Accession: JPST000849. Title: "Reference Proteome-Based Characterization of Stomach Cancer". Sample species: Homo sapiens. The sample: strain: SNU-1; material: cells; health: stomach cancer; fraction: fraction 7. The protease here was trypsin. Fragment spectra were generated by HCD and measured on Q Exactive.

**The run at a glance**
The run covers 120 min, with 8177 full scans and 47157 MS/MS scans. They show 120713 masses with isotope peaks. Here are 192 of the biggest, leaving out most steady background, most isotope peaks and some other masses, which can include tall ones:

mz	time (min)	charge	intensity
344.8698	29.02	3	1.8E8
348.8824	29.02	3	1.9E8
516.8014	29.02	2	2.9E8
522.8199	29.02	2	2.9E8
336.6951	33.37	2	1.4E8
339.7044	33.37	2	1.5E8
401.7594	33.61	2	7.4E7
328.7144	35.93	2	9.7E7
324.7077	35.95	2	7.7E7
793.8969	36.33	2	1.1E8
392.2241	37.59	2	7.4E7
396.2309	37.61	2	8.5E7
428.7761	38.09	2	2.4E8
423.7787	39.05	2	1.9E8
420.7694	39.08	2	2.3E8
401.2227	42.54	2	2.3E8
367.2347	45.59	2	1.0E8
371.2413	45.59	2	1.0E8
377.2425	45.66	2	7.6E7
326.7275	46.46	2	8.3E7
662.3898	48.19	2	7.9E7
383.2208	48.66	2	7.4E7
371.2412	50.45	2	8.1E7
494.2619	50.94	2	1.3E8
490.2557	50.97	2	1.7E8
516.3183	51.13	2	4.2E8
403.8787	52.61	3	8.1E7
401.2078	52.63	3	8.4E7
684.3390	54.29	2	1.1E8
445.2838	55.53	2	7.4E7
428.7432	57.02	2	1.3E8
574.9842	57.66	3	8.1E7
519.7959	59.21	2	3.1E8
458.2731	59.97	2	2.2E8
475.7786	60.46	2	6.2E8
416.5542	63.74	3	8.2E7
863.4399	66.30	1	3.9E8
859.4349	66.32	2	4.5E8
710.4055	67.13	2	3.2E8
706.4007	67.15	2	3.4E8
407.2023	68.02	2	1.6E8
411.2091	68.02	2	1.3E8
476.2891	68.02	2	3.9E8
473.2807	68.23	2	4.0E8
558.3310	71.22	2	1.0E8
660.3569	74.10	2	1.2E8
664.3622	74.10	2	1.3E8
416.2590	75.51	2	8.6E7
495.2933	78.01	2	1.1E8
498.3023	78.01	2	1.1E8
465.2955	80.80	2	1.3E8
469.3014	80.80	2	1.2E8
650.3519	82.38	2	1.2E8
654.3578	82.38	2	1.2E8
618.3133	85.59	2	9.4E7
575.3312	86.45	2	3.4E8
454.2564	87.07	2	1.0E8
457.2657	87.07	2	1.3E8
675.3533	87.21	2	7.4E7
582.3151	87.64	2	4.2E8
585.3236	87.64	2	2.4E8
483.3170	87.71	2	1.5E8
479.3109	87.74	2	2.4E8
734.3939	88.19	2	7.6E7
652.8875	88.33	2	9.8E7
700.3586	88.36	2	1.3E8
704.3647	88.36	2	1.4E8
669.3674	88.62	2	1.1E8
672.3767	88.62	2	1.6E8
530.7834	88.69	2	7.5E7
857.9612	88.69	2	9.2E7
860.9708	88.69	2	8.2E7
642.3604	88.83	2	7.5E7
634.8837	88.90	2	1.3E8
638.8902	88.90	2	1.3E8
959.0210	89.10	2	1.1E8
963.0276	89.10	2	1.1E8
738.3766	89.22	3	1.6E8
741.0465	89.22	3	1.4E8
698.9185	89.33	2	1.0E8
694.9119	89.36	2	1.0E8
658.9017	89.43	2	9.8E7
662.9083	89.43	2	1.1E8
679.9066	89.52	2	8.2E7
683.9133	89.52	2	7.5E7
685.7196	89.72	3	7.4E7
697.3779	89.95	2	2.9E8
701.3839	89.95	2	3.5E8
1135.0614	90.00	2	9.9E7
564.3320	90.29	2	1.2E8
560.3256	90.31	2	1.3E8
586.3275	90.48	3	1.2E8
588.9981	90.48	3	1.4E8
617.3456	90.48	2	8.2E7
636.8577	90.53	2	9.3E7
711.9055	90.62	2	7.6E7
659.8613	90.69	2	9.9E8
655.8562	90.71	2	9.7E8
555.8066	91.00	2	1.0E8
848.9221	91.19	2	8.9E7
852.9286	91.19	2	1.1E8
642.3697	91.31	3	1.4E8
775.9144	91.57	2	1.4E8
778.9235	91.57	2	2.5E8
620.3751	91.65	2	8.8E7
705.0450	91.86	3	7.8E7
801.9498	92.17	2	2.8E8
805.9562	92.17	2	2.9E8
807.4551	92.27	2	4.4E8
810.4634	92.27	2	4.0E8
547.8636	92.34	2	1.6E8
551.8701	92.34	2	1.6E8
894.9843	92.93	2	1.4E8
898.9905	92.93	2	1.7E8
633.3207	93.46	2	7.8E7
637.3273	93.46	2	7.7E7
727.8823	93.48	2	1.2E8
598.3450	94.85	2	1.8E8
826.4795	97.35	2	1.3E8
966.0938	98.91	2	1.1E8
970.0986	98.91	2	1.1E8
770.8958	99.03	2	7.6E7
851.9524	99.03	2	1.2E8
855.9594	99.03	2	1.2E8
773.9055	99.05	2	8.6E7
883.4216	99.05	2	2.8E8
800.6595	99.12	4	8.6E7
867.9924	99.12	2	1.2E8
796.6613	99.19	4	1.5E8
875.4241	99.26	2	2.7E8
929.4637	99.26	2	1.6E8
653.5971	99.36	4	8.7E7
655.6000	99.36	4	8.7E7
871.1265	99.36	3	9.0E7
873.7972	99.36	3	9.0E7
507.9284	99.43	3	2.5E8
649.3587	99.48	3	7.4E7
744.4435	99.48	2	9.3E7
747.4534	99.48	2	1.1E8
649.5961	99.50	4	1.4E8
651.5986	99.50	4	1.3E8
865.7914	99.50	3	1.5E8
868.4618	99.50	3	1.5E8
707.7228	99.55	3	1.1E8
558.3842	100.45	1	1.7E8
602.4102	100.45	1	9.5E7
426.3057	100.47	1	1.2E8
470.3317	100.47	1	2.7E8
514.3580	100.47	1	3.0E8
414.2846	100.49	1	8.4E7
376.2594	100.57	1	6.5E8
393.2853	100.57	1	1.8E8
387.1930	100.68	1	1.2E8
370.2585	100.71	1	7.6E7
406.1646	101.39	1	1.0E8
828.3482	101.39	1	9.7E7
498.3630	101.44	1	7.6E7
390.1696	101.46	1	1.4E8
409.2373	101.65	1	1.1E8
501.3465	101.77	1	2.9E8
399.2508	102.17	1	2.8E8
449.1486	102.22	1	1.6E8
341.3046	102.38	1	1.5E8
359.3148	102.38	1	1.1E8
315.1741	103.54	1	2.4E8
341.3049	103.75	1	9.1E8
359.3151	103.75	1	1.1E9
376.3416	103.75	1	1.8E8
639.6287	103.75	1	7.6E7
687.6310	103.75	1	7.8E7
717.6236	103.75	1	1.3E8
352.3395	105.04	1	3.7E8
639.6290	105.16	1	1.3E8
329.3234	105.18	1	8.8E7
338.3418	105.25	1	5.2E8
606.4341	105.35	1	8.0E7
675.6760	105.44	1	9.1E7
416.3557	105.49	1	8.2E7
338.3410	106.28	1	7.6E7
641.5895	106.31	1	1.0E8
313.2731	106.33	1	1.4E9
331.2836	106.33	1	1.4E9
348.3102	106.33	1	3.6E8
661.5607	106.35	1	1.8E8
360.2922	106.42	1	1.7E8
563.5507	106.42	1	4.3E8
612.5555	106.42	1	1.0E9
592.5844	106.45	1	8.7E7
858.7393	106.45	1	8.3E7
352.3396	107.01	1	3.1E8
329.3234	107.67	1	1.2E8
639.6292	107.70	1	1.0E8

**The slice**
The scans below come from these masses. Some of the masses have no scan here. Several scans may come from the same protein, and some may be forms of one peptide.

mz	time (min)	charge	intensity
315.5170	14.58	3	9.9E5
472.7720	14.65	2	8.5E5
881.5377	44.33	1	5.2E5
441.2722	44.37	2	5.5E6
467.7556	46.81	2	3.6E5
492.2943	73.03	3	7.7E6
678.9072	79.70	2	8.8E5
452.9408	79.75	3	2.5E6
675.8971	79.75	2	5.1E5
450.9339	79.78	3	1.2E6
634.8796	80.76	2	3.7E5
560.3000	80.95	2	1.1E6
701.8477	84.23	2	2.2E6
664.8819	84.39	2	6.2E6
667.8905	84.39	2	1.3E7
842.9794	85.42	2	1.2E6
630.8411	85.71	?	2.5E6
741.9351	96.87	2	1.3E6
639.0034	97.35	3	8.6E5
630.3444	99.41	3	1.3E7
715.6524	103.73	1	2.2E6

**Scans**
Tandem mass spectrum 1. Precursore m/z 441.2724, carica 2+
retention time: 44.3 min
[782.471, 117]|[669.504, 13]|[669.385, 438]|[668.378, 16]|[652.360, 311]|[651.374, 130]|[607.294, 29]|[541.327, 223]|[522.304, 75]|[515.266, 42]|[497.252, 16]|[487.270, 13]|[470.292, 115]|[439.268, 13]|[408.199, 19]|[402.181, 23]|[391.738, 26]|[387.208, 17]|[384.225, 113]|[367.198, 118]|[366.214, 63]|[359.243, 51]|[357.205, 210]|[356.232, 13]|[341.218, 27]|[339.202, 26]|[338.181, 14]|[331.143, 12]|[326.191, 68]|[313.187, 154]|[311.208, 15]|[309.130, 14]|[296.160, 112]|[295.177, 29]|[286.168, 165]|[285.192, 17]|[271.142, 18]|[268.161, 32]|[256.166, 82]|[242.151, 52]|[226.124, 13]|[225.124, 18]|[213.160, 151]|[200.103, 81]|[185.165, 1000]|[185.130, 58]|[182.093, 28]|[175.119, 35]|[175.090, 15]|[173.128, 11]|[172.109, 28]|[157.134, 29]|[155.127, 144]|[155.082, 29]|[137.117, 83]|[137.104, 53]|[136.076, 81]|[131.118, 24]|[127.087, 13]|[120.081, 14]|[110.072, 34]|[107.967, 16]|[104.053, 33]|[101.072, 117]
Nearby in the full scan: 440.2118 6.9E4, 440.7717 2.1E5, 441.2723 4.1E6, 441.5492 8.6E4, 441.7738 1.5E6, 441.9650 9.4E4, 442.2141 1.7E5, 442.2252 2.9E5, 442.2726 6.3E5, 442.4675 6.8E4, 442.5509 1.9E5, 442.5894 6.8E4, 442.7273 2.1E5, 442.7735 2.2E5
Ranking:
1) VIQALAMK[+8.0142] - 99%
Protein: Leucine-rich PPR motif-containing protein, mitochondrial (LRPPRC, P42704)
Ions assigned: imm. Q = 101.072; imm. M = 104.053; y1-H2O = 137.117; y1 = 155.127; internal AL-CO = 157.134; internal QA-CO = 172.109; internal AL = 185.130; a2 = 185.165; internal QA = 200.103; b2 = 213.160; internal IQ = 242.151; internal ALA = 256.166; y2 = 286.168; internal IQA = 313.187; b3 = 341.218; y3 = 357.205; internal QALA = 384.225; internal ALAM = 387.208; y7²⁺ = 391.738; y4 = 470.292; y5 = 541.327; y6-NH3 = 652.360; y6 = 669.385; y7 = 782.471

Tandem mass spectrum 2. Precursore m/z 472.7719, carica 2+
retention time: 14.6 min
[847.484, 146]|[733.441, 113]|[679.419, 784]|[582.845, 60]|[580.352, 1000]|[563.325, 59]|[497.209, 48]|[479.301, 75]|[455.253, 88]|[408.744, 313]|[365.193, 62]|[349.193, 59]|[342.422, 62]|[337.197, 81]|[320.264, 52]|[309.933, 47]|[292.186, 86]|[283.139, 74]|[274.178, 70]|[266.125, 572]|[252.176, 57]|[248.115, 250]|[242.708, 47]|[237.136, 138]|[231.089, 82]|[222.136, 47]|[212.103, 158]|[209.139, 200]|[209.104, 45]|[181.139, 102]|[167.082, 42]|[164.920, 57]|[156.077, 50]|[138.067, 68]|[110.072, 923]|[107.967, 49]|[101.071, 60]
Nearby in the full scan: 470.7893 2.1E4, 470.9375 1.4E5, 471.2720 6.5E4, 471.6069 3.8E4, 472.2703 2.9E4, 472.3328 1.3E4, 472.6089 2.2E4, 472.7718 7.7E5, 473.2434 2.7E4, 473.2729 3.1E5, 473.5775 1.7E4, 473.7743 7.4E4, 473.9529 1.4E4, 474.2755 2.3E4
Ranking:
1) GAHVTINAR[+6.0201] - 99%
Protein: Drebrin-like protein (DBNL, Q9UJU6)
Ions assigned: a2 = 101.071; imm. H = 110.072; y1 = 181.139; internal AH = 209.104; internal HV-CO = 209.139; internal HV = 237.136; b3-H2O = 248.115; y2 = 252.176; b3 = 266.125; a4 = 337.197; y3-NH3 = 349.193; b4 = 365.193; y7²⁺ = 408.744; y4 = 479.301; y5-NH3 = 563.325; y5 = 580.352; y6 = 679.419

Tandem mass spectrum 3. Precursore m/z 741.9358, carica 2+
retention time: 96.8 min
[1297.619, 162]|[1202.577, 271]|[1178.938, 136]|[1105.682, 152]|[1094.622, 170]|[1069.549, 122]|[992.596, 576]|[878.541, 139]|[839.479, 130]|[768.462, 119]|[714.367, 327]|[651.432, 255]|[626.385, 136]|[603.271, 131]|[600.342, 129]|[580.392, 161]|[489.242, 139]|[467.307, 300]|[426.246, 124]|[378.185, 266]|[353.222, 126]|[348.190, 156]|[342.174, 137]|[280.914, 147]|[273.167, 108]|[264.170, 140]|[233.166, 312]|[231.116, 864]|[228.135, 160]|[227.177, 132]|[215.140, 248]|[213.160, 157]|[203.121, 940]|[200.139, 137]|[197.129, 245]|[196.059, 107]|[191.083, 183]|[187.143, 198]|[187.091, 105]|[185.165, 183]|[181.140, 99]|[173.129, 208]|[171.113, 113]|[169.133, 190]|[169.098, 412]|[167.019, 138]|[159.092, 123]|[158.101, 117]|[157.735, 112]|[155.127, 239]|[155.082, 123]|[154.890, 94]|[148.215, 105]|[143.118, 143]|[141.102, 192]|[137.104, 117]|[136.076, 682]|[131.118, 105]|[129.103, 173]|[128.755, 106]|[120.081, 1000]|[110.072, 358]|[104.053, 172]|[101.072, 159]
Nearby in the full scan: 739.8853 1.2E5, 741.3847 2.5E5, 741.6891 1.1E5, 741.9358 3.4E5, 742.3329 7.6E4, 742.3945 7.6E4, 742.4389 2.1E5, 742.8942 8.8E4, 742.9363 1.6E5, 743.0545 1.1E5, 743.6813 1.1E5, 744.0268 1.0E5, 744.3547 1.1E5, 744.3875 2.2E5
Ranking:
1) MVFINNIALAQIK[+8.0142] - 99%
Protein: Leucine-rich PPR motif-containing protein, mitochondrial (LRPPRC, P42704)
Ions assigned: imm. Q = 101.072; imm. M = 104.053; imm. F = 120.081; y1 = 155.127; a2 = 203.121; b2 = 231.116; b3 = 378.185; y4 = 467.307; internal FINN = 489.242; y5 = 580.392; y6 = 651.432; y9 = 992.596; y10 = 1105.682

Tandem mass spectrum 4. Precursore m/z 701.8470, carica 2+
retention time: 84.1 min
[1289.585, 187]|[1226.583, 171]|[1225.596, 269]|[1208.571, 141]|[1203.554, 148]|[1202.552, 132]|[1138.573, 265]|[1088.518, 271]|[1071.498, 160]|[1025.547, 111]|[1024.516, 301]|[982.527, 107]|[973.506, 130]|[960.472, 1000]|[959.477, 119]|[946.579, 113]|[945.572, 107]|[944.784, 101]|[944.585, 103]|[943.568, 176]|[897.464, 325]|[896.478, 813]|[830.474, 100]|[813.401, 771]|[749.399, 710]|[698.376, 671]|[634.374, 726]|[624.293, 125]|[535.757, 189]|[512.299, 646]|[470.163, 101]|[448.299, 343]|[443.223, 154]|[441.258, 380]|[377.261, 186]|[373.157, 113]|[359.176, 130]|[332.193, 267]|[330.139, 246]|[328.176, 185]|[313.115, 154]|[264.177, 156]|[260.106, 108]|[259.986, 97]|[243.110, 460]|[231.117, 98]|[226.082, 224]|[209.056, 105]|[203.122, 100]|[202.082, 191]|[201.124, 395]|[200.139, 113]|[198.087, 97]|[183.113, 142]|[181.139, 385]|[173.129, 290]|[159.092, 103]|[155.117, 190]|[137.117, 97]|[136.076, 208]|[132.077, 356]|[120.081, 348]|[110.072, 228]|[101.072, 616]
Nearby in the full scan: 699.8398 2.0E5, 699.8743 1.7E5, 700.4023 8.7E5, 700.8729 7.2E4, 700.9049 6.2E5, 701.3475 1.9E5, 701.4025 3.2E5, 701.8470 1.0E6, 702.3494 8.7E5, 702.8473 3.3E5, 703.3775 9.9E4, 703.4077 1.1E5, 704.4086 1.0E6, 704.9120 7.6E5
Ranking:
1) ISNQFDWALM[+15.9949]R[+6.0201] - 99%
Protein: Leucine-rich PPR motif-containing protein, mitochondrial (LRPPRC, P42704)
Ions assigned: imm. Q = 101.072; imm. F = 120.081; imm. W = 159.092; a2 = 173.129; y1 = 181.139; b2-H2O = 183.113; b2 = 201.124; y2-CH4SO = 264.177; y2 = 328.176; internal SNQ = 330.139; y3-CH4SO = 377.261; y3 = 441.258; b4 = 443.223; y4-CH4SO = 448.299; y4 = 512.299; y8-H2O²⁺ = 535.757; y5-CH4SO = 634.374; y5 = 698.376; y6-CH4SO = 749.399; y6 = 813.401; y7-CH4SO = 896.478; y7 = 960.472; y8-NH3 = 1071.498; y8 = 1088.518; y9-CH4SO = 1138.573; y9 = 1202.552; y9 M+1 = 1203.554; y10 = 1289.585

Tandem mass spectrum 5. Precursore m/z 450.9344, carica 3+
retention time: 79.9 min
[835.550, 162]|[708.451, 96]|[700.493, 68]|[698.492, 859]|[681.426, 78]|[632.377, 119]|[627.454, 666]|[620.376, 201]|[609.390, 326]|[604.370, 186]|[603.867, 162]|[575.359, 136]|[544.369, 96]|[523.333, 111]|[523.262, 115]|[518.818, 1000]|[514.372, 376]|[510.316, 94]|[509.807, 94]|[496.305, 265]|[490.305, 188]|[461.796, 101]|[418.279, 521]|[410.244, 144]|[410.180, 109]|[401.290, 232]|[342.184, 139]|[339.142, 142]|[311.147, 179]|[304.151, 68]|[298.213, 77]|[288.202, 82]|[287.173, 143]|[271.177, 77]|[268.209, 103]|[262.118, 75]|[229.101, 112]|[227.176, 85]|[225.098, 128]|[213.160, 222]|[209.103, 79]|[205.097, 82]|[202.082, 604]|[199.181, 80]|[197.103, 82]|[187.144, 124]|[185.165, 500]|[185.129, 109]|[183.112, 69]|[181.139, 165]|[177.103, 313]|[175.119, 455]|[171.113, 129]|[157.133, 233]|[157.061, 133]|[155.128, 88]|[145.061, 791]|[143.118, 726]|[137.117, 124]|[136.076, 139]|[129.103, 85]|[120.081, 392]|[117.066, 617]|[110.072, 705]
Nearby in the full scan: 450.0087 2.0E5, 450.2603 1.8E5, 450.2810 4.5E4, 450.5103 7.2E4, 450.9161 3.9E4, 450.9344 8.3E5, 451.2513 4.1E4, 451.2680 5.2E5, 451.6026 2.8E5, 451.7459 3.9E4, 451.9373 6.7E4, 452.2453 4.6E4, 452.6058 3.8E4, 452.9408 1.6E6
Ranking:
1) SGGLGGSHALLLLR - 99%
Protein: Leucine-rich PPR motif-containing protein, mitochondrial (LRPPRC, P42704)
Ions assigned: imm. H = 110.072; a2 = 117.066; internal GL-CO = 143.118; b2 = 145.061; internal AL-CO = 157.133; internal GL = 171.113; y1 = 175.119; internal AL = 185.129; internal SH-CO = 197.103; internal LL-CO = 199.181; b3 = 202.082; internal HA = 209.103; internal SH = 225.098; internal LL = 227.176; y2-NH3 = 271.177; y2 = 288.202; internal ALL = 298.213; internal GGSH = 339.142; y3 = 401.290; y7²⁺ = 418.279; y8²⁺ = 461.796; y9²⁺ = 490.305; y10-H2O²⁺ = 509.807; y4 = 514.372; y10²⁺ = 518.818; y11²⁺ = 575.359; y12²⁺ = 603.867; y12²⁺ M+1 = 604.370; y5 = 627.454; y13²⁺ = 632.377; y6 = 698.492; y7 = 835.550

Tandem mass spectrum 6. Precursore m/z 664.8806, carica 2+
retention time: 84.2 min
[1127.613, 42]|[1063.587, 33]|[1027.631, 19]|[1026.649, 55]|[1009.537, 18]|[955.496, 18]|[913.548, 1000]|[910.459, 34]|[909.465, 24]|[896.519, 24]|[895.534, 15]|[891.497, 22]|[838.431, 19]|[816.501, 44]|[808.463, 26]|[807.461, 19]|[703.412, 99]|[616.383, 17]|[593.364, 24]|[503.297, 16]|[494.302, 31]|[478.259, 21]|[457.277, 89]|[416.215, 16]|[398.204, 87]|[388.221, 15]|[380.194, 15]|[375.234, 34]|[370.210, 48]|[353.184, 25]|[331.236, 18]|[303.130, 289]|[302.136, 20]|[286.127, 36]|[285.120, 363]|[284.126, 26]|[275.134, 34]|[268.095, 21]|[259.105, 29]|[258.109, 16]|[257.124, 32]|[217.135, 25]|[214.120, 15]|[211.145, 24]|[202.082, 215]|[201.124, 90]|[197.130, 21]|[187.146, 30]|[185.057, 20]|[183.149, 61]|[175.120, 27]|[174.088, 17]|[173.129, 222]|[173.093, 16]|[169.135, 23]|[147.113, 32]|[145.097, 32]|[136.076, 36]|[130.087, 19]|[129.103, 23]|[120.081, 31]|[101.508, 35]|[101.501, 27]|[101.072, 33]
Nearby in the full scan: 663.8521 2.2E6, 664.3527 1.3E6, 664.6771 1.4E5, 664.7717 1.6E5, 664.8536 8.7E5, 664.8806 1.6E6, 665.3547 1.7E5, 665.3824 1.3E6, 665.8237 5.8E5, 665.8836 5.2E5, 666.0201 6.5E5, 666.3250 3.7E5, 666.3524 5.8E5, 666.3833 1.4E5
Ranking:
1) SNTLPISLQSIR - 99%
Protein: Leucine-rich PPR motif-containing protein, mitochondrial (LRPPRC, P42704)
Ions assigned: imm. Q = 101.072; a2 = 174.088; y1 = 175.120; internal LP-CO = 183.149; b2-NH3 = 185.057; b2 = 202.082; internal LP = 211.145; a3 = 275.134; b3-H2O = 285.120; b3 = 303.130; y3 = 375.234; a4 = 388.221; b4-H2O = 398.204; b4 = 416.215; y8²⁺ = 457.277; y4 = 503.297; y5 = 616.383; y6 = 703.412; b8-H2O = 808.463; y7 = 816.501; y8-H2O = 895.534; y8-NH3 = 896.519; y8 = 913.548; y9 = 1026.649
Looks chimeric with: TVTAM[+15.9949]DVVYALK/2 at m/z 663.85, with y1 = 147.113; b2 = 201.124; y3 = 331.236; y4 = 494.302; y5 = 593.364; y7 = 807.461

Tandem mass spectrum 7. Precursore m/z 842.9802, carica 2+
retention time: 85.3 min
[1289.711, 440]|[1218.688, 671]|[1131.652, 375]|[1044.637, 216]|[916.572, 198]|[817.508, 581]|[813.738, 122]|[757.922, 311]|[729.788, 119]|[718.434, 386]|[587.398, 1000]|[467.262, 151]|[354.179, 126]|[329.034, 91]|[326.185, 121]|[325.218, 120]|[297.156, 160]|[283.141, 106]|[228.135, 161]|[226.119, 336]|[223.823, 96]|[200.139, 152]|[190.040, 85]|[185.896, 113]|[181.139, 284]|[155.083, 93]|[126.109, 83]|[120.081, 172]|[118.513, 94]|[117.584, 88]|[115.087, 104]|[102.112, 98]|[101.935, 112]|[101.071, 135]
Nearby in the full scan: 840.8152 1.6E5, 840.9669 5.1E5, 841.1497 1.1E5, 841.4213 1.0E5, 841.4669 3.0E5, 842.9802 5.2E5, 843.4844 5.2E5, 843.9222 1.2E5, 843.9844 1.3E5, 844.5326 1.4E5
Ranking:
1) LGPQASSQVVMPPLVR[+6.0201] - 99%
Protein: Transcriptional repressor p66-alpha (GATAD2A, Q86YP4)
Ions assigned: imm. Q = 101.071; internal GP = 155.083; y1 = 181.139; internal QV-CO = 200.139; internal PQ = 226.119; internal QV = 228.135; internal GPQ = 283.141; internal PQA = 297.156; internal GPQA = 354.179; b5 = 467.262; y5 = 587.398; y6 = 718.434; y14²⁺ = 757.922; y7 = 817.508; y8 = 916.572; y9 = 1044.637; y10 = 1131.652; y11 = 1218.688; y12 = 1289.711

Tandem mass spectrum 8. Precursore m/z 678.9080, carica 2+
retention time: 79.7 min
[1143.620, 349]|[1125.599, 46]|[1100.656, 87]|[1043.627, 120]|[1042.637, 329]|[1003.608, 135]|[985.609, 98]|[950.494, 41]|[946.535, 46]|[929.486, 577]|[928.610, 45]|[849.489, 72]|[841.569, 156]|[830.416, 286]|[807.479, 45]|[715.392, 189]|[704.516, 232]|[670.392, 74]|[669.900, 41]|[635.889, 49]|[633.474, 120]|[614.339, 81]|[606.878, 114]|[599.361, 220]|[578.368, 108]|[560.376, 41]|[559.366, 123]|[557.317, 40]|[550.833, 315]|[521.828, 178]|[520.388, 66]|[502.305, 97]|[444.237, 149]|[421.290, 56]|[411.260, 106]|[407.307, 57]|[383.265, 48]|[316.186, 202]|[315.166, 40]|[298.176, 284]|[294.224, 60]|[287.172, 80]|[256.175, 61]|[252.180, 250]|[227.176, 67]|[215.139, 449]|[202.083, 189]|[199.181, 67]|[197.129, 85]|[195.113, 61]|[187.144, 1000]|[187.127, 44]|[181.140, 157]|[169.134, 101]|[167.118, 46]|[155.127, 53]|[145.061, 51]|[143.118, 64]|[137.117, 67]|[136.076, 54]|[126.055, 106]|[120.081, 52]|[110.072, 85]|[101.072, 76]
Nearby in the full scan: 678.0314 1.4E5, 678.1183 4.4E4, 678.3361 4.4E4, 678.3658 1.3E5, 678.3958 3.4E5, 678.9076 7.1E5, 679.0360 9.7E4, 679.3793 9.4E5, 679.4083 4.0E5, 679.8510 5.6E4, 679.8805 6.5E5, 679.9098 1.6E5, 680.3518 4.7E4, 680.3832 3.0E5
Relative to scan 5, this peptide measures about 6.02 Da heavier. The peaks in common include that scan's b2 and b3. Moved by the same mass: that scan's y1 to 181.140, y2 to 294.224, y3 to 407.307, y4 to 520.388, y5 to 633.474.
Ranking:
1) SGGLGGSHALLLLR[+6.0201] - 99%
Protein: Leucine-rich PPR motif-containing protein, mitochondrial (LRPPRC, P42704)
Ions assigned: imm. H = 110.072; b2 = 145.061; y1 = 181.140; b3 = 202.083; a4 = 287.172; y2 = 294.224; b4 = 315.166; y3 = 407.307; y7²⁺ = 421.290; y4 = 520.388; y10²⁺ = 521.828; y11²⁺ = 578.368; y12²⁺ = 606.878; y5 = 633.474; prec-H2O²⁺ = 669.900; prec-NH3²⁺ = 670.392; y6 = 704.516; y7 = 841.569; y8 = 928.610; b11 = 950.494; y9 = 985.609; y10 = 1042.637

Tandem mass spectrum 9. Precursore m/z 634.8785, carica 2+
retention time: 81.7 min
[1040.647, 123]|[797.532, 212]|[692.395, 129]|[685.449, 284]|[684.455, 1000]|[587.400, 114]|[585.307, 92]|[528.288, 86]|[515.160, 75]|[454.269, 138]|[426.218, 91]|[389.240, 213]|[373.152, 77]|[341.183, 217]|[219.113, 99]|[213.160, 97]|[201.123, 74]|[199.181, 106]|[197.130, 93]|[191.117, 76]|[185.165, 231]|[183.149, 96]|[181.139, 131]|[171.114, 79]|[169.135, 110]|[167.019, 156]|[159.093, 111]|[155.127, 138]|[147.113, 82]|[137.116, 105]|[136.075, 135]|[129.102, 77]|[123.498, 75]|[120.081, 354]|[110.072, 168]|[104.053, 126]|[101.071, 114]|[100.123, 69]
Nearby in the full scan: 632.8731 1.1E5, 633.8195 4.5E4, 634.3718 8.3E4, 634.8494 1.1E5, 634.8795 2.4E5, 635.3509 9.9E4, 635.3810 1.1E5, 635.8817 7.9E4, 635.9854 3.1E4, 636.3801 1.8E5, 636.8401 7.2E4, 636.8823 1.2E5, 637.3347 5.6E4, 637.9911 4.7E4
Ranking:
1) MPGSVIPPPLVR[+6.0201] - 99%
Protein: Transcriptional repressor p66-alpha (GATAD2A, Q86YP4)
Ions assigned: imm. M = 104.053; y1 = 181.139; internal PGSV = 341.183; b4 = 373.152; internal PGSVI = 454.269; b6 = 585.307; y5 = 587.400; y6 = 684.455; y7 = 797.532; y10 = 1040.647

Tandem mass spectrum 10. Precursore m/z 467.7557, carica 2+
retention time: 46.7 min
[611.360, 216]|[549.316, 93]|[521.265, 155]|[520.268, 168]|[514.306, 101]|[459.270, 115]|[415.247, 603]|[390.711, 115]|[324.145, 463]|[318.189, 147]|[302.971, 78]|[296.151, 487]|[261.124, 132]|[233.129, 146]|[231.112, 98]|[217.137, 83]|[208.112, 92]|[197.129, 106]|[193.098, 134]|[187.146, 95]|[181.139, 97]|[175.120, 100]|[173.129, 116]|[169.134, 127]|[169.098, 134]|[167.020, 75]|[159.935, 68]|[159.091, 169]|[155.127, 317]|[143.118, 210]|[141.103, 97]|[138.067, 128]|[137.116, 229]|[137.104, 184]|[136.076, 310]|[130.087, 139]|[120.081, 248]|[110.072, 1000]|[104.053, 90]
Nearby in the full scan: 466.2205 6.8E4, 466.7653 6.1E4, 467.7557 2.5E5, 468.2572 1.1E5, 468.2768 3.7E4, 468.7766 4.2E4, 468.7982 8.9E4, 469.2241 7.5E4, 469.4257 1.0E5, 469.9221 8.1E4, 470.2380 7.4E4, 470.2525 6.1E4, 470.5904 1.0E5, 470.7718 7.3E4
Ranking:
1) HWPVPYK[+8.0142] - 99%
Protein: Bis(monoacylglycero)phosphate synthase CLN5 (CLN5, O75503)
Ions assigned: imm. H = 110.072; imm. Y = 136.076; y1-H2O = 137.116; y1 = 155.127; imm. W = 159.091; internal PV-CO = 169.134; internal PV = 197.129; internal PY-CO = 233.129; internal PY = 261.124; a2 = 296.151; y2 = 318.189; b2 = 324.145; y6-NH3²⁺ = 390.711; y3 = 415.247; y4 = 514.306; b4 = 520.268; y5 = 611.360

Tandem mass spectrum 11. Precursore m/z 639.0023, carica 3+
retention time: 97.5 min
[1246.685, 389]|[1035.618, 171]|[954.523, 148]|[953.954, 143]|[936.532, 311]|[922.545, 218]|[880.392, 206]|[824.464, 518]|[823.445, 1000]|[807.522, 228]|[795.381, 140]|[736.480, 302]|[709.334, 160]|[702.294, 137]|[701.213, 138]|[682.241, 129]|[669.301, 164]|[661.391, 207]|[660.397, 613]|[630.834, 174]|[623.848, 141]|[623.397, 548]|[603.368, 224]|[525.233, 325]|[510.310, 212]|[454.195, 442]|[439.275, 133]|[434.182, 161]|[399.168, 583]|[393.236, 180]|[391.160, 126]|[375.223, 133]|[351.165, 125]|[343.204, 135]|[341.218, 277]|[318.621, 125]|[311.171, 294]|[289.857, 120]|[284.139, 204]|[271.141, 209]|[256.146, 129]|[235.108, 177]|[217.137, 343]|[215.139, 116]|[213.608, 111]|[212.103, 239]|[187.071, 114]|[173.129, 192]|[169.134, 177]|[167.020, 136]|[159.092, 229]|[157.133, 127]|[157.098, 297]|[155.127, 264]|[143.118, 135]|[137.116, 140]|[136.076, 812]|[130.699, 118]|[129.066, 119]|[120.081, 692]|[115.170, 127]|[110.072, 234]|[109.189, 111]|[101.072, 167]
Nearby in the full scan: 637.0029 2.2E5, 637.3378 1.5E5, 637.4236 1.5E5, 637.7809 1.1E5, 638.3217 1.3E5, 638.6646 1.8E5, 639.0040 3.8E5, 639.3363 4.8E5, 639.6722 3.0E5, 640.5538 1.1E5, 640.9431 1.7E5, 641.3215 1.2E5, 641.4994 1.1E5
Ranking:
1) VGNPWDPNVLYGPLHTK[+8.0142] - 99%
Protein: Alpha-aminoadipic semialdehyde dehydrogenase (ALDH7A1, P49419)
Ions assigned: imm. H = 110.072; imm. Y = 136.076; y1-H2O = 137.116; y1 = 155.127; b2 = 157.098; imm. W = 159.092; b3 = 271.141; internal PNV = 311.171; b4-NH3 = 351.165; y3-H2O = 375.223; y3 = 393.236; internal PWD = 399.168; y5 = 603.368; y11²⁺ = 623.848; y6 = 660.397; b6 = 669.301; internal PWDPNV = 709.334; y7 = 823.445; b8 = 880.392; y8 = 936.532; y9 = 1035.618; y11 = 1246.685

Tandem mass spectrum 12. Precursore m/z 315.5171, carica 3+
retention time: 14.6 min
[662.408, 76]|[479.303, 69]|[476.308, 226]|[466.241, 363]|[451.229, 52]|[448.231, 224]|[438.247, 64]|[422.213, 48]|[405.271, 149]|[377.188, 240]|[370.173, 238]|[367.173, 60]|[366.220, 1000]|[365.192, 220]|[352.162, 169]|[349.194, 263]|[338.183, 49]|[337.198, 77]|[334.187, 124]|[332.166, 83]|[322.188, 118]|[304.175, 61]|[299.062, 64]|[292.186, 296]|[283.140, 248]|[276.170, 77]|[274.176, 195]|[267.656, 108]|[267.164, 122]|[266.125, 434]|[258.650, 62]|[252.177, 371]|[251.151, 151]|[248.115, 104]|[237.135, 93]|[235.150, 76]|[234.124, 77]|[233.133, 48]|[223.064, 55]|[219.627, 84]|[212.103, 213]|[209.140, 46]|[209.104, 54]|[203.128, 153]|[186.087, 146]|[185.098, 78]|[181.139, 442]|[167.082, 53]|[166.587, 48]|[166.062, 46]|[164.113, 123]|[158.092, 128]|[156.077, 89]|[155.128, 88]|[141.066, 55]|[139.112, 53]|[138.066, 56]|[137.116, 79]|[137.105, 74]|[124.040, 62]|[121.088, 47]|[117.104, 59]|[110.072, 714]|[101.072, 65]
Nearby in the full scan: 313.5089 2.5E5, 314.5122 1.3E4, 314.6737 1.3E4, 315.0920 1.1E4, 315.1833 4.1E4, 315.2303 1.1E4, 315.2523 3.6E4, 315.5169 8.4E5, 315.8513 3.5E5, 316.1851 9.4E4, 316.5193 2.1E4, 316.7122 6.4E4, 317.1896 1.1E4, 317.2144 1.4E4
Same neutral mass as scan 2, in a different charge state and at about the same time. Shared peaks include scan 2's b3, b4, y1, y2 and y4.
Ranking:
1) GAHVTINAR[+6.0201] - 99%
Protein: Drebrin-like protein (DBNL, Q9UJU6)
Ions assigned: a2 = 101.072; imm. H = 110.072; internal NA-CO = 158.092; y1-NH3 = 164.113; y1 = 181.139; internal NA = 186.087; internal AH = 209.104; internal HV-CO = 209.140; y2-NH3 = 235.150; internal HV = 237.135; b3-H2O = 248.115; y2 = 252.177; b3 = 266.125; a4 = 337.198; b7-H2O²⁺ = 338.183; y3-NH3 = 349.194; b4 = 365.192; y3 = 366.220; a5 = 438.247; b5-H2O = 448.231; b5 = 466.241; y4 = 479.303

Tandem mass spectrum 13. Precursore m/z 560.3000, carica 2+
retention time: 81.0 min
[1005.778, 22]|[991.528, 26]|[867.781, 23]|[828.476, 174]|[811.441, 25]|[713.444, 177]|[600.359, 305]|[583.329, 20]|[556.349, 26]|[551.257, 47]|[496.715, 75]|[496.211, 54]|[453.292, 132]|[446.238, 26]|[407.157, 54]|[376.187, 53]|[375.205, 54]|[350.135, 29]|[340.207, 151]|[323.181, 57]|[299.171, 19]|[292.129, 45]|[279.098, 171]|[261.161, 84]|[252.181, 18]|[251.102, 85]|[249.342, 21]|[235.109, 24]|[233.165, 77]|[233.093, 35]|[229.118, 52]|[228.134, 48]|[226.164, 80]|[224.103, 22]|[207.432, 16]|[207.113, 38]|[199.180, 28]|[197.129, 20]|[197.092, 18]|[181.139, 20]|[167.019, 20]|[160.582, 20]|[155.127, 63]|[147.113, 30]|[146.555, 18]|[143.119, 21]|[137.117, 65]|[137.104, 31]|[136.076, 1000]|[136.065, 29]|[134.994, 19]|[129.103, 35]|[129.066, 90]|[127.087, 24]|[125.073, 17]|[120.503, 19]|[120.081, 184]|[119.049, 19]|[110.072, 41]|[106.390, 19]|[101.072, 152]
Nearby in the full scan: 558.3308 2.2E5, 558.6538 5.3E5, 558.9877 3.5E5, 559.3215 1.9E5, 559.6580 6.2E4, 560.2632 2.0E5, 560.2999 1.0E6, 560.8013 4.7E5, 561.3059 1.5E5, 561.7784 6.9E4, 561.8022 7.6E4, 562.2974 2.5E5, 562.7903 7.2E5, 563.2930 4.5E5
Ranking:
1) GAYDIFLNAK[+8.0142] - 99%
Protein: Leucine-rich PPR motif-containing protein, mitochondrial (LRPPRC, P42704)
Ions assigned: a2 = 101.072; imm. F = 120.081; b2 = 129.066; imm. Y = 136.076; y1-H2O = 137.117; y1 = 155.127; internal AY-CO = 207.113; y2 = 226.164; internal LN = 228.134; internal DI = 229.118; internal IF-CO = 233.165; internal AY = 235.109; internal YD-CO = 251.102; internal IF = 261.161; internal YD = 279.098; b3 = 292.129; internal LNA = 299.171; y3-NH3 = 323.181; y3 = 340.207; internal AYD = 350.135; internal FLN = 375.205; internal DIF = 376.187; b4 = 407.157; internal FLNA = 446.238; y4 = 453.292; y5-NH3 = 583.329; y5 = 600.359; y6 = 713.444; y7-NH3 = 811.441; y7 = 828.476; y8 = 991.528

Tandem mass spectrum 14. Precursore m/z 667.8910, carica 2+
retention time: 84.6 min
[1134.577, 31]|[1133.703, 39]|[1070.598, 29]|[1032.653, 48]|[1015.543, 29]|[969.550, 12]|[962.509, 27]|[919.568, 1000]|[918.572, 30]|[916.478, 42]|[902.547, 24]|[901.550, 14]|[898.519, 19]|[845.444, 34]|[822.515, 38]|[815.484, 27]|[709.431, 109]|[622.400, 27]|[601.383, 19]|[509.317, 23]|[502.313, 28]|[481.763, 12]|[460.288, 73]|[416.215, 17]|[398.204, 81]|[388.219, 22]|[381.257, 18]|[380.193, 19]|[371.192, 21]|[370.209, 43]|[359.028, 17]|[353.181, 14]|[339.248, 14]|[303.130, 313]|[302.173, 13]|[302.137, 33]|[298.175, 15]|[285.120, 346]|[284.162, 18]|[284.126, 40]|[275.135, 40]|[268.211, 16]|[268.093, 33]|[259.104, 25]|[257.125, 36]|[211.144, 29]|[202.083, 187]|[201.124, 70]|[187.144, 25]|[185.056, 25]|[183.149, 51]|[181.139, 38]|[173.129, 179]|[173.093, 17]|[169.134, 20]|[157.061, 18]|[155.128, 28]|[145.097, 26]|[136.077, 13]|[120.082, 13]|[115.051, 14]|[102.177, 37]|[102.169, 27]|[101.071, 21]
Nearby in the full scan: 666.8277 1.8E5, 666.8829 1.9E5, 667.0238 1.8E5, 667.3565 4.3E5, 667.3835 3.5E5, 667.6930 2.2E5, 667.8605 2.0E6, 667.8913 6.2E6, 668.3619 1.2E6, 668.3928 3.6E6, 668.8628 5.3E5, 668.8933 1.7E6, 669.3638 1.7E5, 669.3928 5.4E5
Compared with scan 6, the neutral mass is about 6.02 Da heavier. The peaks in common include that scan's b2, b3 and b4. Shifted by that mass: that scan's y1 to 181.139, y3 to 381.257, y4 to 509.317, y5 to 622.400, y6 to 709.431.
Ranking:
1) SNTLPISLQSIR[+6.0201] - 99%
Protein: Leucine-rich PPR motif-containing protein, mitochondrial (LRPPRC, P42704)
Ions assigned: imm. Q = 101.071; internal IS-CO = 173.129; y1 = 181.139; internal LP-CO = 183.149; b2-NH3 = 185.056; internal IS = 201.124; b2 = 202.083; internal LP = 211.144; a3 = 275.135; b3-H2O = 285.120; internal PIS = 298.175; b3 = 303.130; y3 = 381.257; a4 = 388.219; b4-H2O = 398.204; b4 = 416.215; y8²⁺ = 460.288; y4 = 509.317; y5 = 622.400; y6 = 709.431; y7 = 822.515; y8-H2O = 901.550; y8-NH3 = 902.547; y8 = 919.568; y9 = 1032.653; y10 = 1133.703

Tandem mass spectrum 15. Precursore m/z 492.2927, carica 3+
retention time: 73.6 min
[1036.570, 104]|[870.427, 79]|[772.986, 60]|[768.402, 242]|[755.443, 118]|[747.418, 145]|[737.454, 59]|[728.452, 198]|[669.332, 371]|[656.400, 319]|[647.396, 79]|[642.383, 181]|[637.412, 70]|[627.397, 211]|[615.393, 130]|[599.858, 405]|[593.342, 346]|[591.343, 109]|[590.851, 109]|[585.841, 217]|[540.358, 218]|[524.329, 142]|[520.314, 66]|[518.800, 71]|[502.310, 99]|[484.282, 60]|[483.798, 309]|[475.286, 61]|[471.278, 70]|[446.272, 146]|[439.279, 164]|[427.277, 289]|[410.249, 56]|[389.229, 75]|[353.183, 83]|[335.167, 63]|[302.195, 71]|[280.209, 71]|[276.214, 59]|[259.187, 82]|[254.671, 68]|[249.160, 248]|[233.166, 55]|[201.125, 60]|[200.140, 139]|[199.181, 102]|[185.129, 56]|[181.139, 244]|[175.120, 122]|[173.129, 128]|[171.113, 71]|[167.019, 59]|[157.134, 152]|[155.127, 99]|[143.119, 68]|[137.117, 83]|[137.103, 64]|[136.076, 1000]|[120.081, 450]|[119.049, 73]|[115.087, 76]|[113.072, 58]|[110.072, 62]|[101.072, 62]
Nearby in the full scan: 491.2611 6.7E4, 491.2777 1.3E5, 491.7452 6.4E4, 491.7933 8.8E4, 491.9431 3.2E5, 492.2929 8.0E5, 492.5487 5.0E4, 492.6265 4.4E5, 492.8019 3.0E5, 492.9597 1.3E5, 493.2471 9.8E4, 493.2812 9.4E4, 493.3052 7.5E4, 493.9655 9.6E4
Ranking:
1) YLR[+6.0201]PPNTSLFVR[+6.0201] - 99%
Protein: Serine/arginine-rich splicing factor 10 (SRSF10, O75494)
Ions assigned: imm. F = 120.081; imm. Y = 136.076; internal SL-CO = 173.129; y1 = 181.139; internal SL = 201.125; a2 = 249.160; internal LR[+6.0201] = 276.214; y2 = 280.209; y3-NH3 = 410.249; y3 = 427.277; b3 = 439.279; internal R[+6.0201]PPN = 471.278; y9²⁺ = 518.800; y4 = 540.358; y10-H2O²⁺ = 590.851; y10-NH3²⁺ = 591.343; y10²⁺ = 599.858; y5 = 627.397; y11-H2O²⁺ = 647.396; y11²⁺ = 656.400; y6 = 728.452; b6 = 747.418; y9 = 1036.570

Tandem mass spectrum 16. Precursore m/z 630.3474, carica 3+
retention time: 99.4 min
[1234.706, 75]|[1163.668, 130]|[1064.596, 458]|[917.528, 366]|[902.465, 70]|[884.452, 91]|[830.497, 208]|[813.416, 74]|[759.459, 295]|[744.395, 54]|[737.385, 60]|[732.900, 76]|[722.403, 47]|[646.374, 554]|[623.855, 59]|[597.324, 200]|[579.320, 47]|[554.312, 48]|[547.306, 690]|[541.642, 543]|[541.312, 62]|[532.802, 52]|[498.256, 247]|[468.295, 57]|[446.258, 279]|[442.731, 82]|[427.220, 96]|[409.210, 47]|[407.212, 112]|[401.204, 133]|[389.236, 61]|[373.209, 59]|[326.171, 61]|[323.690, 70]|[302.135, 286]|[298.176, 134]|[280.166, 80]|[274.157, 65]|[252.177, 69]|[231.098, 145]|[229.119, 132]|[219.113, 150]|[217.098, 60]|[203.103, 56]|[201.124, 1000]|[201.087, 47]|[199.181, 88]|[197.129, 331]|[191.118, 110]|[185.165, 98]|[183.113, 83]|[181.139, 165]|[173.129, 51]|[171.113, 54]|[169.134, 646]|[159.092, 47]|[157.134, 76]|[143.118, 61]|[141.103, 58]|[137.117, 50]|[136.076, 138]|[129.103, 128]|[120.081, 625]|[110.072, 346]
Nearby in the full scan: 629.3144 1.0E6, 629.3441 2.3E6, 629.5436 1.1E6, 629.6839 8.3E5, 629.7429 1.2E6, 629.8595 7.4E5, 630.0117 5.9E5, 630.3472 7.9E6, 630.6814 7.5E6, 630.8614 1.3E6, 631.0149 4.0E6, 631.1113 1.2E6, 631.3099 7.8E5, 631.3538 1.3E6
Ranking:
1) DLPVTEAVFSALVTGHAR[+6.0201] - 99%
Protein: Leucine-rich PPR motif-containing protein, mitochondrial (LRPPRC, P42704)
Ions assigned: imm. H = 110.072; imm. F = 120.081; internal AV-CO = 143.118; internal PV-CO = 169.134; internal AV = 171.113; y1 = 181.139; internal PV = 197.129; internal EA = 201.087; a2 = 201.124; internal TE-CO = 203.103; b2 = 229.119; internal TE = 231.098; y2 = 252.177; y5²⁺ = 274.157; a3 = 298.176; internal TEA = 302.135; y6²⁺ = 323.690; b3 = 326.171; y3 = 389.236; internal VTEA = 401.204; internal PVTE = 427.220; y4 = 446.258; internal PVTEA = 498.256; y10²⁺ = 532.802; y5 = 547.306; y16³⁺ = 554.312; internal PVTEAV = 597.324; y6 = 646.374; y14²⁺ = 732.900; y7 = 759.459; y8 = 830.497; y9 = 917.528; y10 = 1064.596; y11 = 1163.668; y12 = 1234.706

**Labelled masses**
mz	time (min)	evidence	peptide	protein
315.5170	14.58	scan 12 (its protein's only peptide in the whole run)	GAHVTINAR[+6.0201]	DBNL (rests on one peptide)
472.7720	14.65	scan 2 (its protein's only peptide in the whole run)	GAHVTINAR[+6.0201]	DBNL (rests on one peptide)
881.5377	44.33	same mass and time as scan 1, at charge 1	VIQALAMK[+8.0142]	LRPPRC
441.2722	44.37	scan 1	VIQALAMK[+8.0142]	LRPPRC
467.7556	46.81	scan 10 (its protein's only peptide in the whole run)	HWPVPYK[+8.0142]	CLN5 (rests on one peptide)
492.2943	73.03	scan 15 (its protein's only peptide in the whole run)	YLR[+6.0201]PPNTSLFVR[+6.0201]	SRSF10 (rests on one peptide)
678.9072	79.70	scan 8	SGGLGGSHALLLLR[+6.0201]	LRPPRC
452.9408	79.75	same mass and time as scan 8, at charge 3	SGGLGGSHALLLLR[+6.0201]	LRPPRC
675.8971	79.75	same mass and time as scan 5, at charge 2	SGGLGGSHALLLLR	LRPPRC
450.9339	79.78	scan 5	SGGLGGSHALLLLR	LRPPRC
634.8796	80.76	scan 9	MPGSVIPPPLVR[+6.0201]	GATAD2A
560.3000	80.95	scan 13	GAYDIFLNAK[+8.0142]	LRPPRC
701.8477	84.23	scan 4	ISNQFDWALM[+15.9949]R[+6.0201]	LRPPRC
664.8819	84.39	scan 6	SNTLPISLQSIR	LRPPRC
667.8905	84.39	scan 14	SNTLPISLQSIR[+6.0201]	LRPPRC
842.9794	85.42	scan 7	LGPQASSQVVMPPLVR[+6.0201]	GATAD2A
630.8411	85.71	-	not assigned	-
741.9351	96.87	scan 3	MVFINNIALAQIK[+8.0142]	LRPPRC
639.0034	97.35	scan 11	VGNPWDPNVLYGPLHTK[+8.0142]	ALDH7A1
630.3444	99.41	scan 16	DLPVTEAVFSALVTGHAR[+6.0201]	LRPPRC
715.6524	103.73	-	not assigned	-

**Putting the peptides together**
- Scans 1, 3, 4, 5, 6, 8, 13, 14 and 16: 7 peptides of Leucine-rich PPR motif-containing protein, mitochondrial (LRPPRC, P42704). These scans cover residues 79-89, 115-128, 227-244, 530-541, 1050-1059, 1145-1152 and 1177-1189 of its 1394 residues.
- Scans 7 and 9: 2 peptides of Transcriptional repressor p66-alpha (GATAD2A, Q86YP4). These scans cover residues 214-225 and 234-249 of its 633 residues.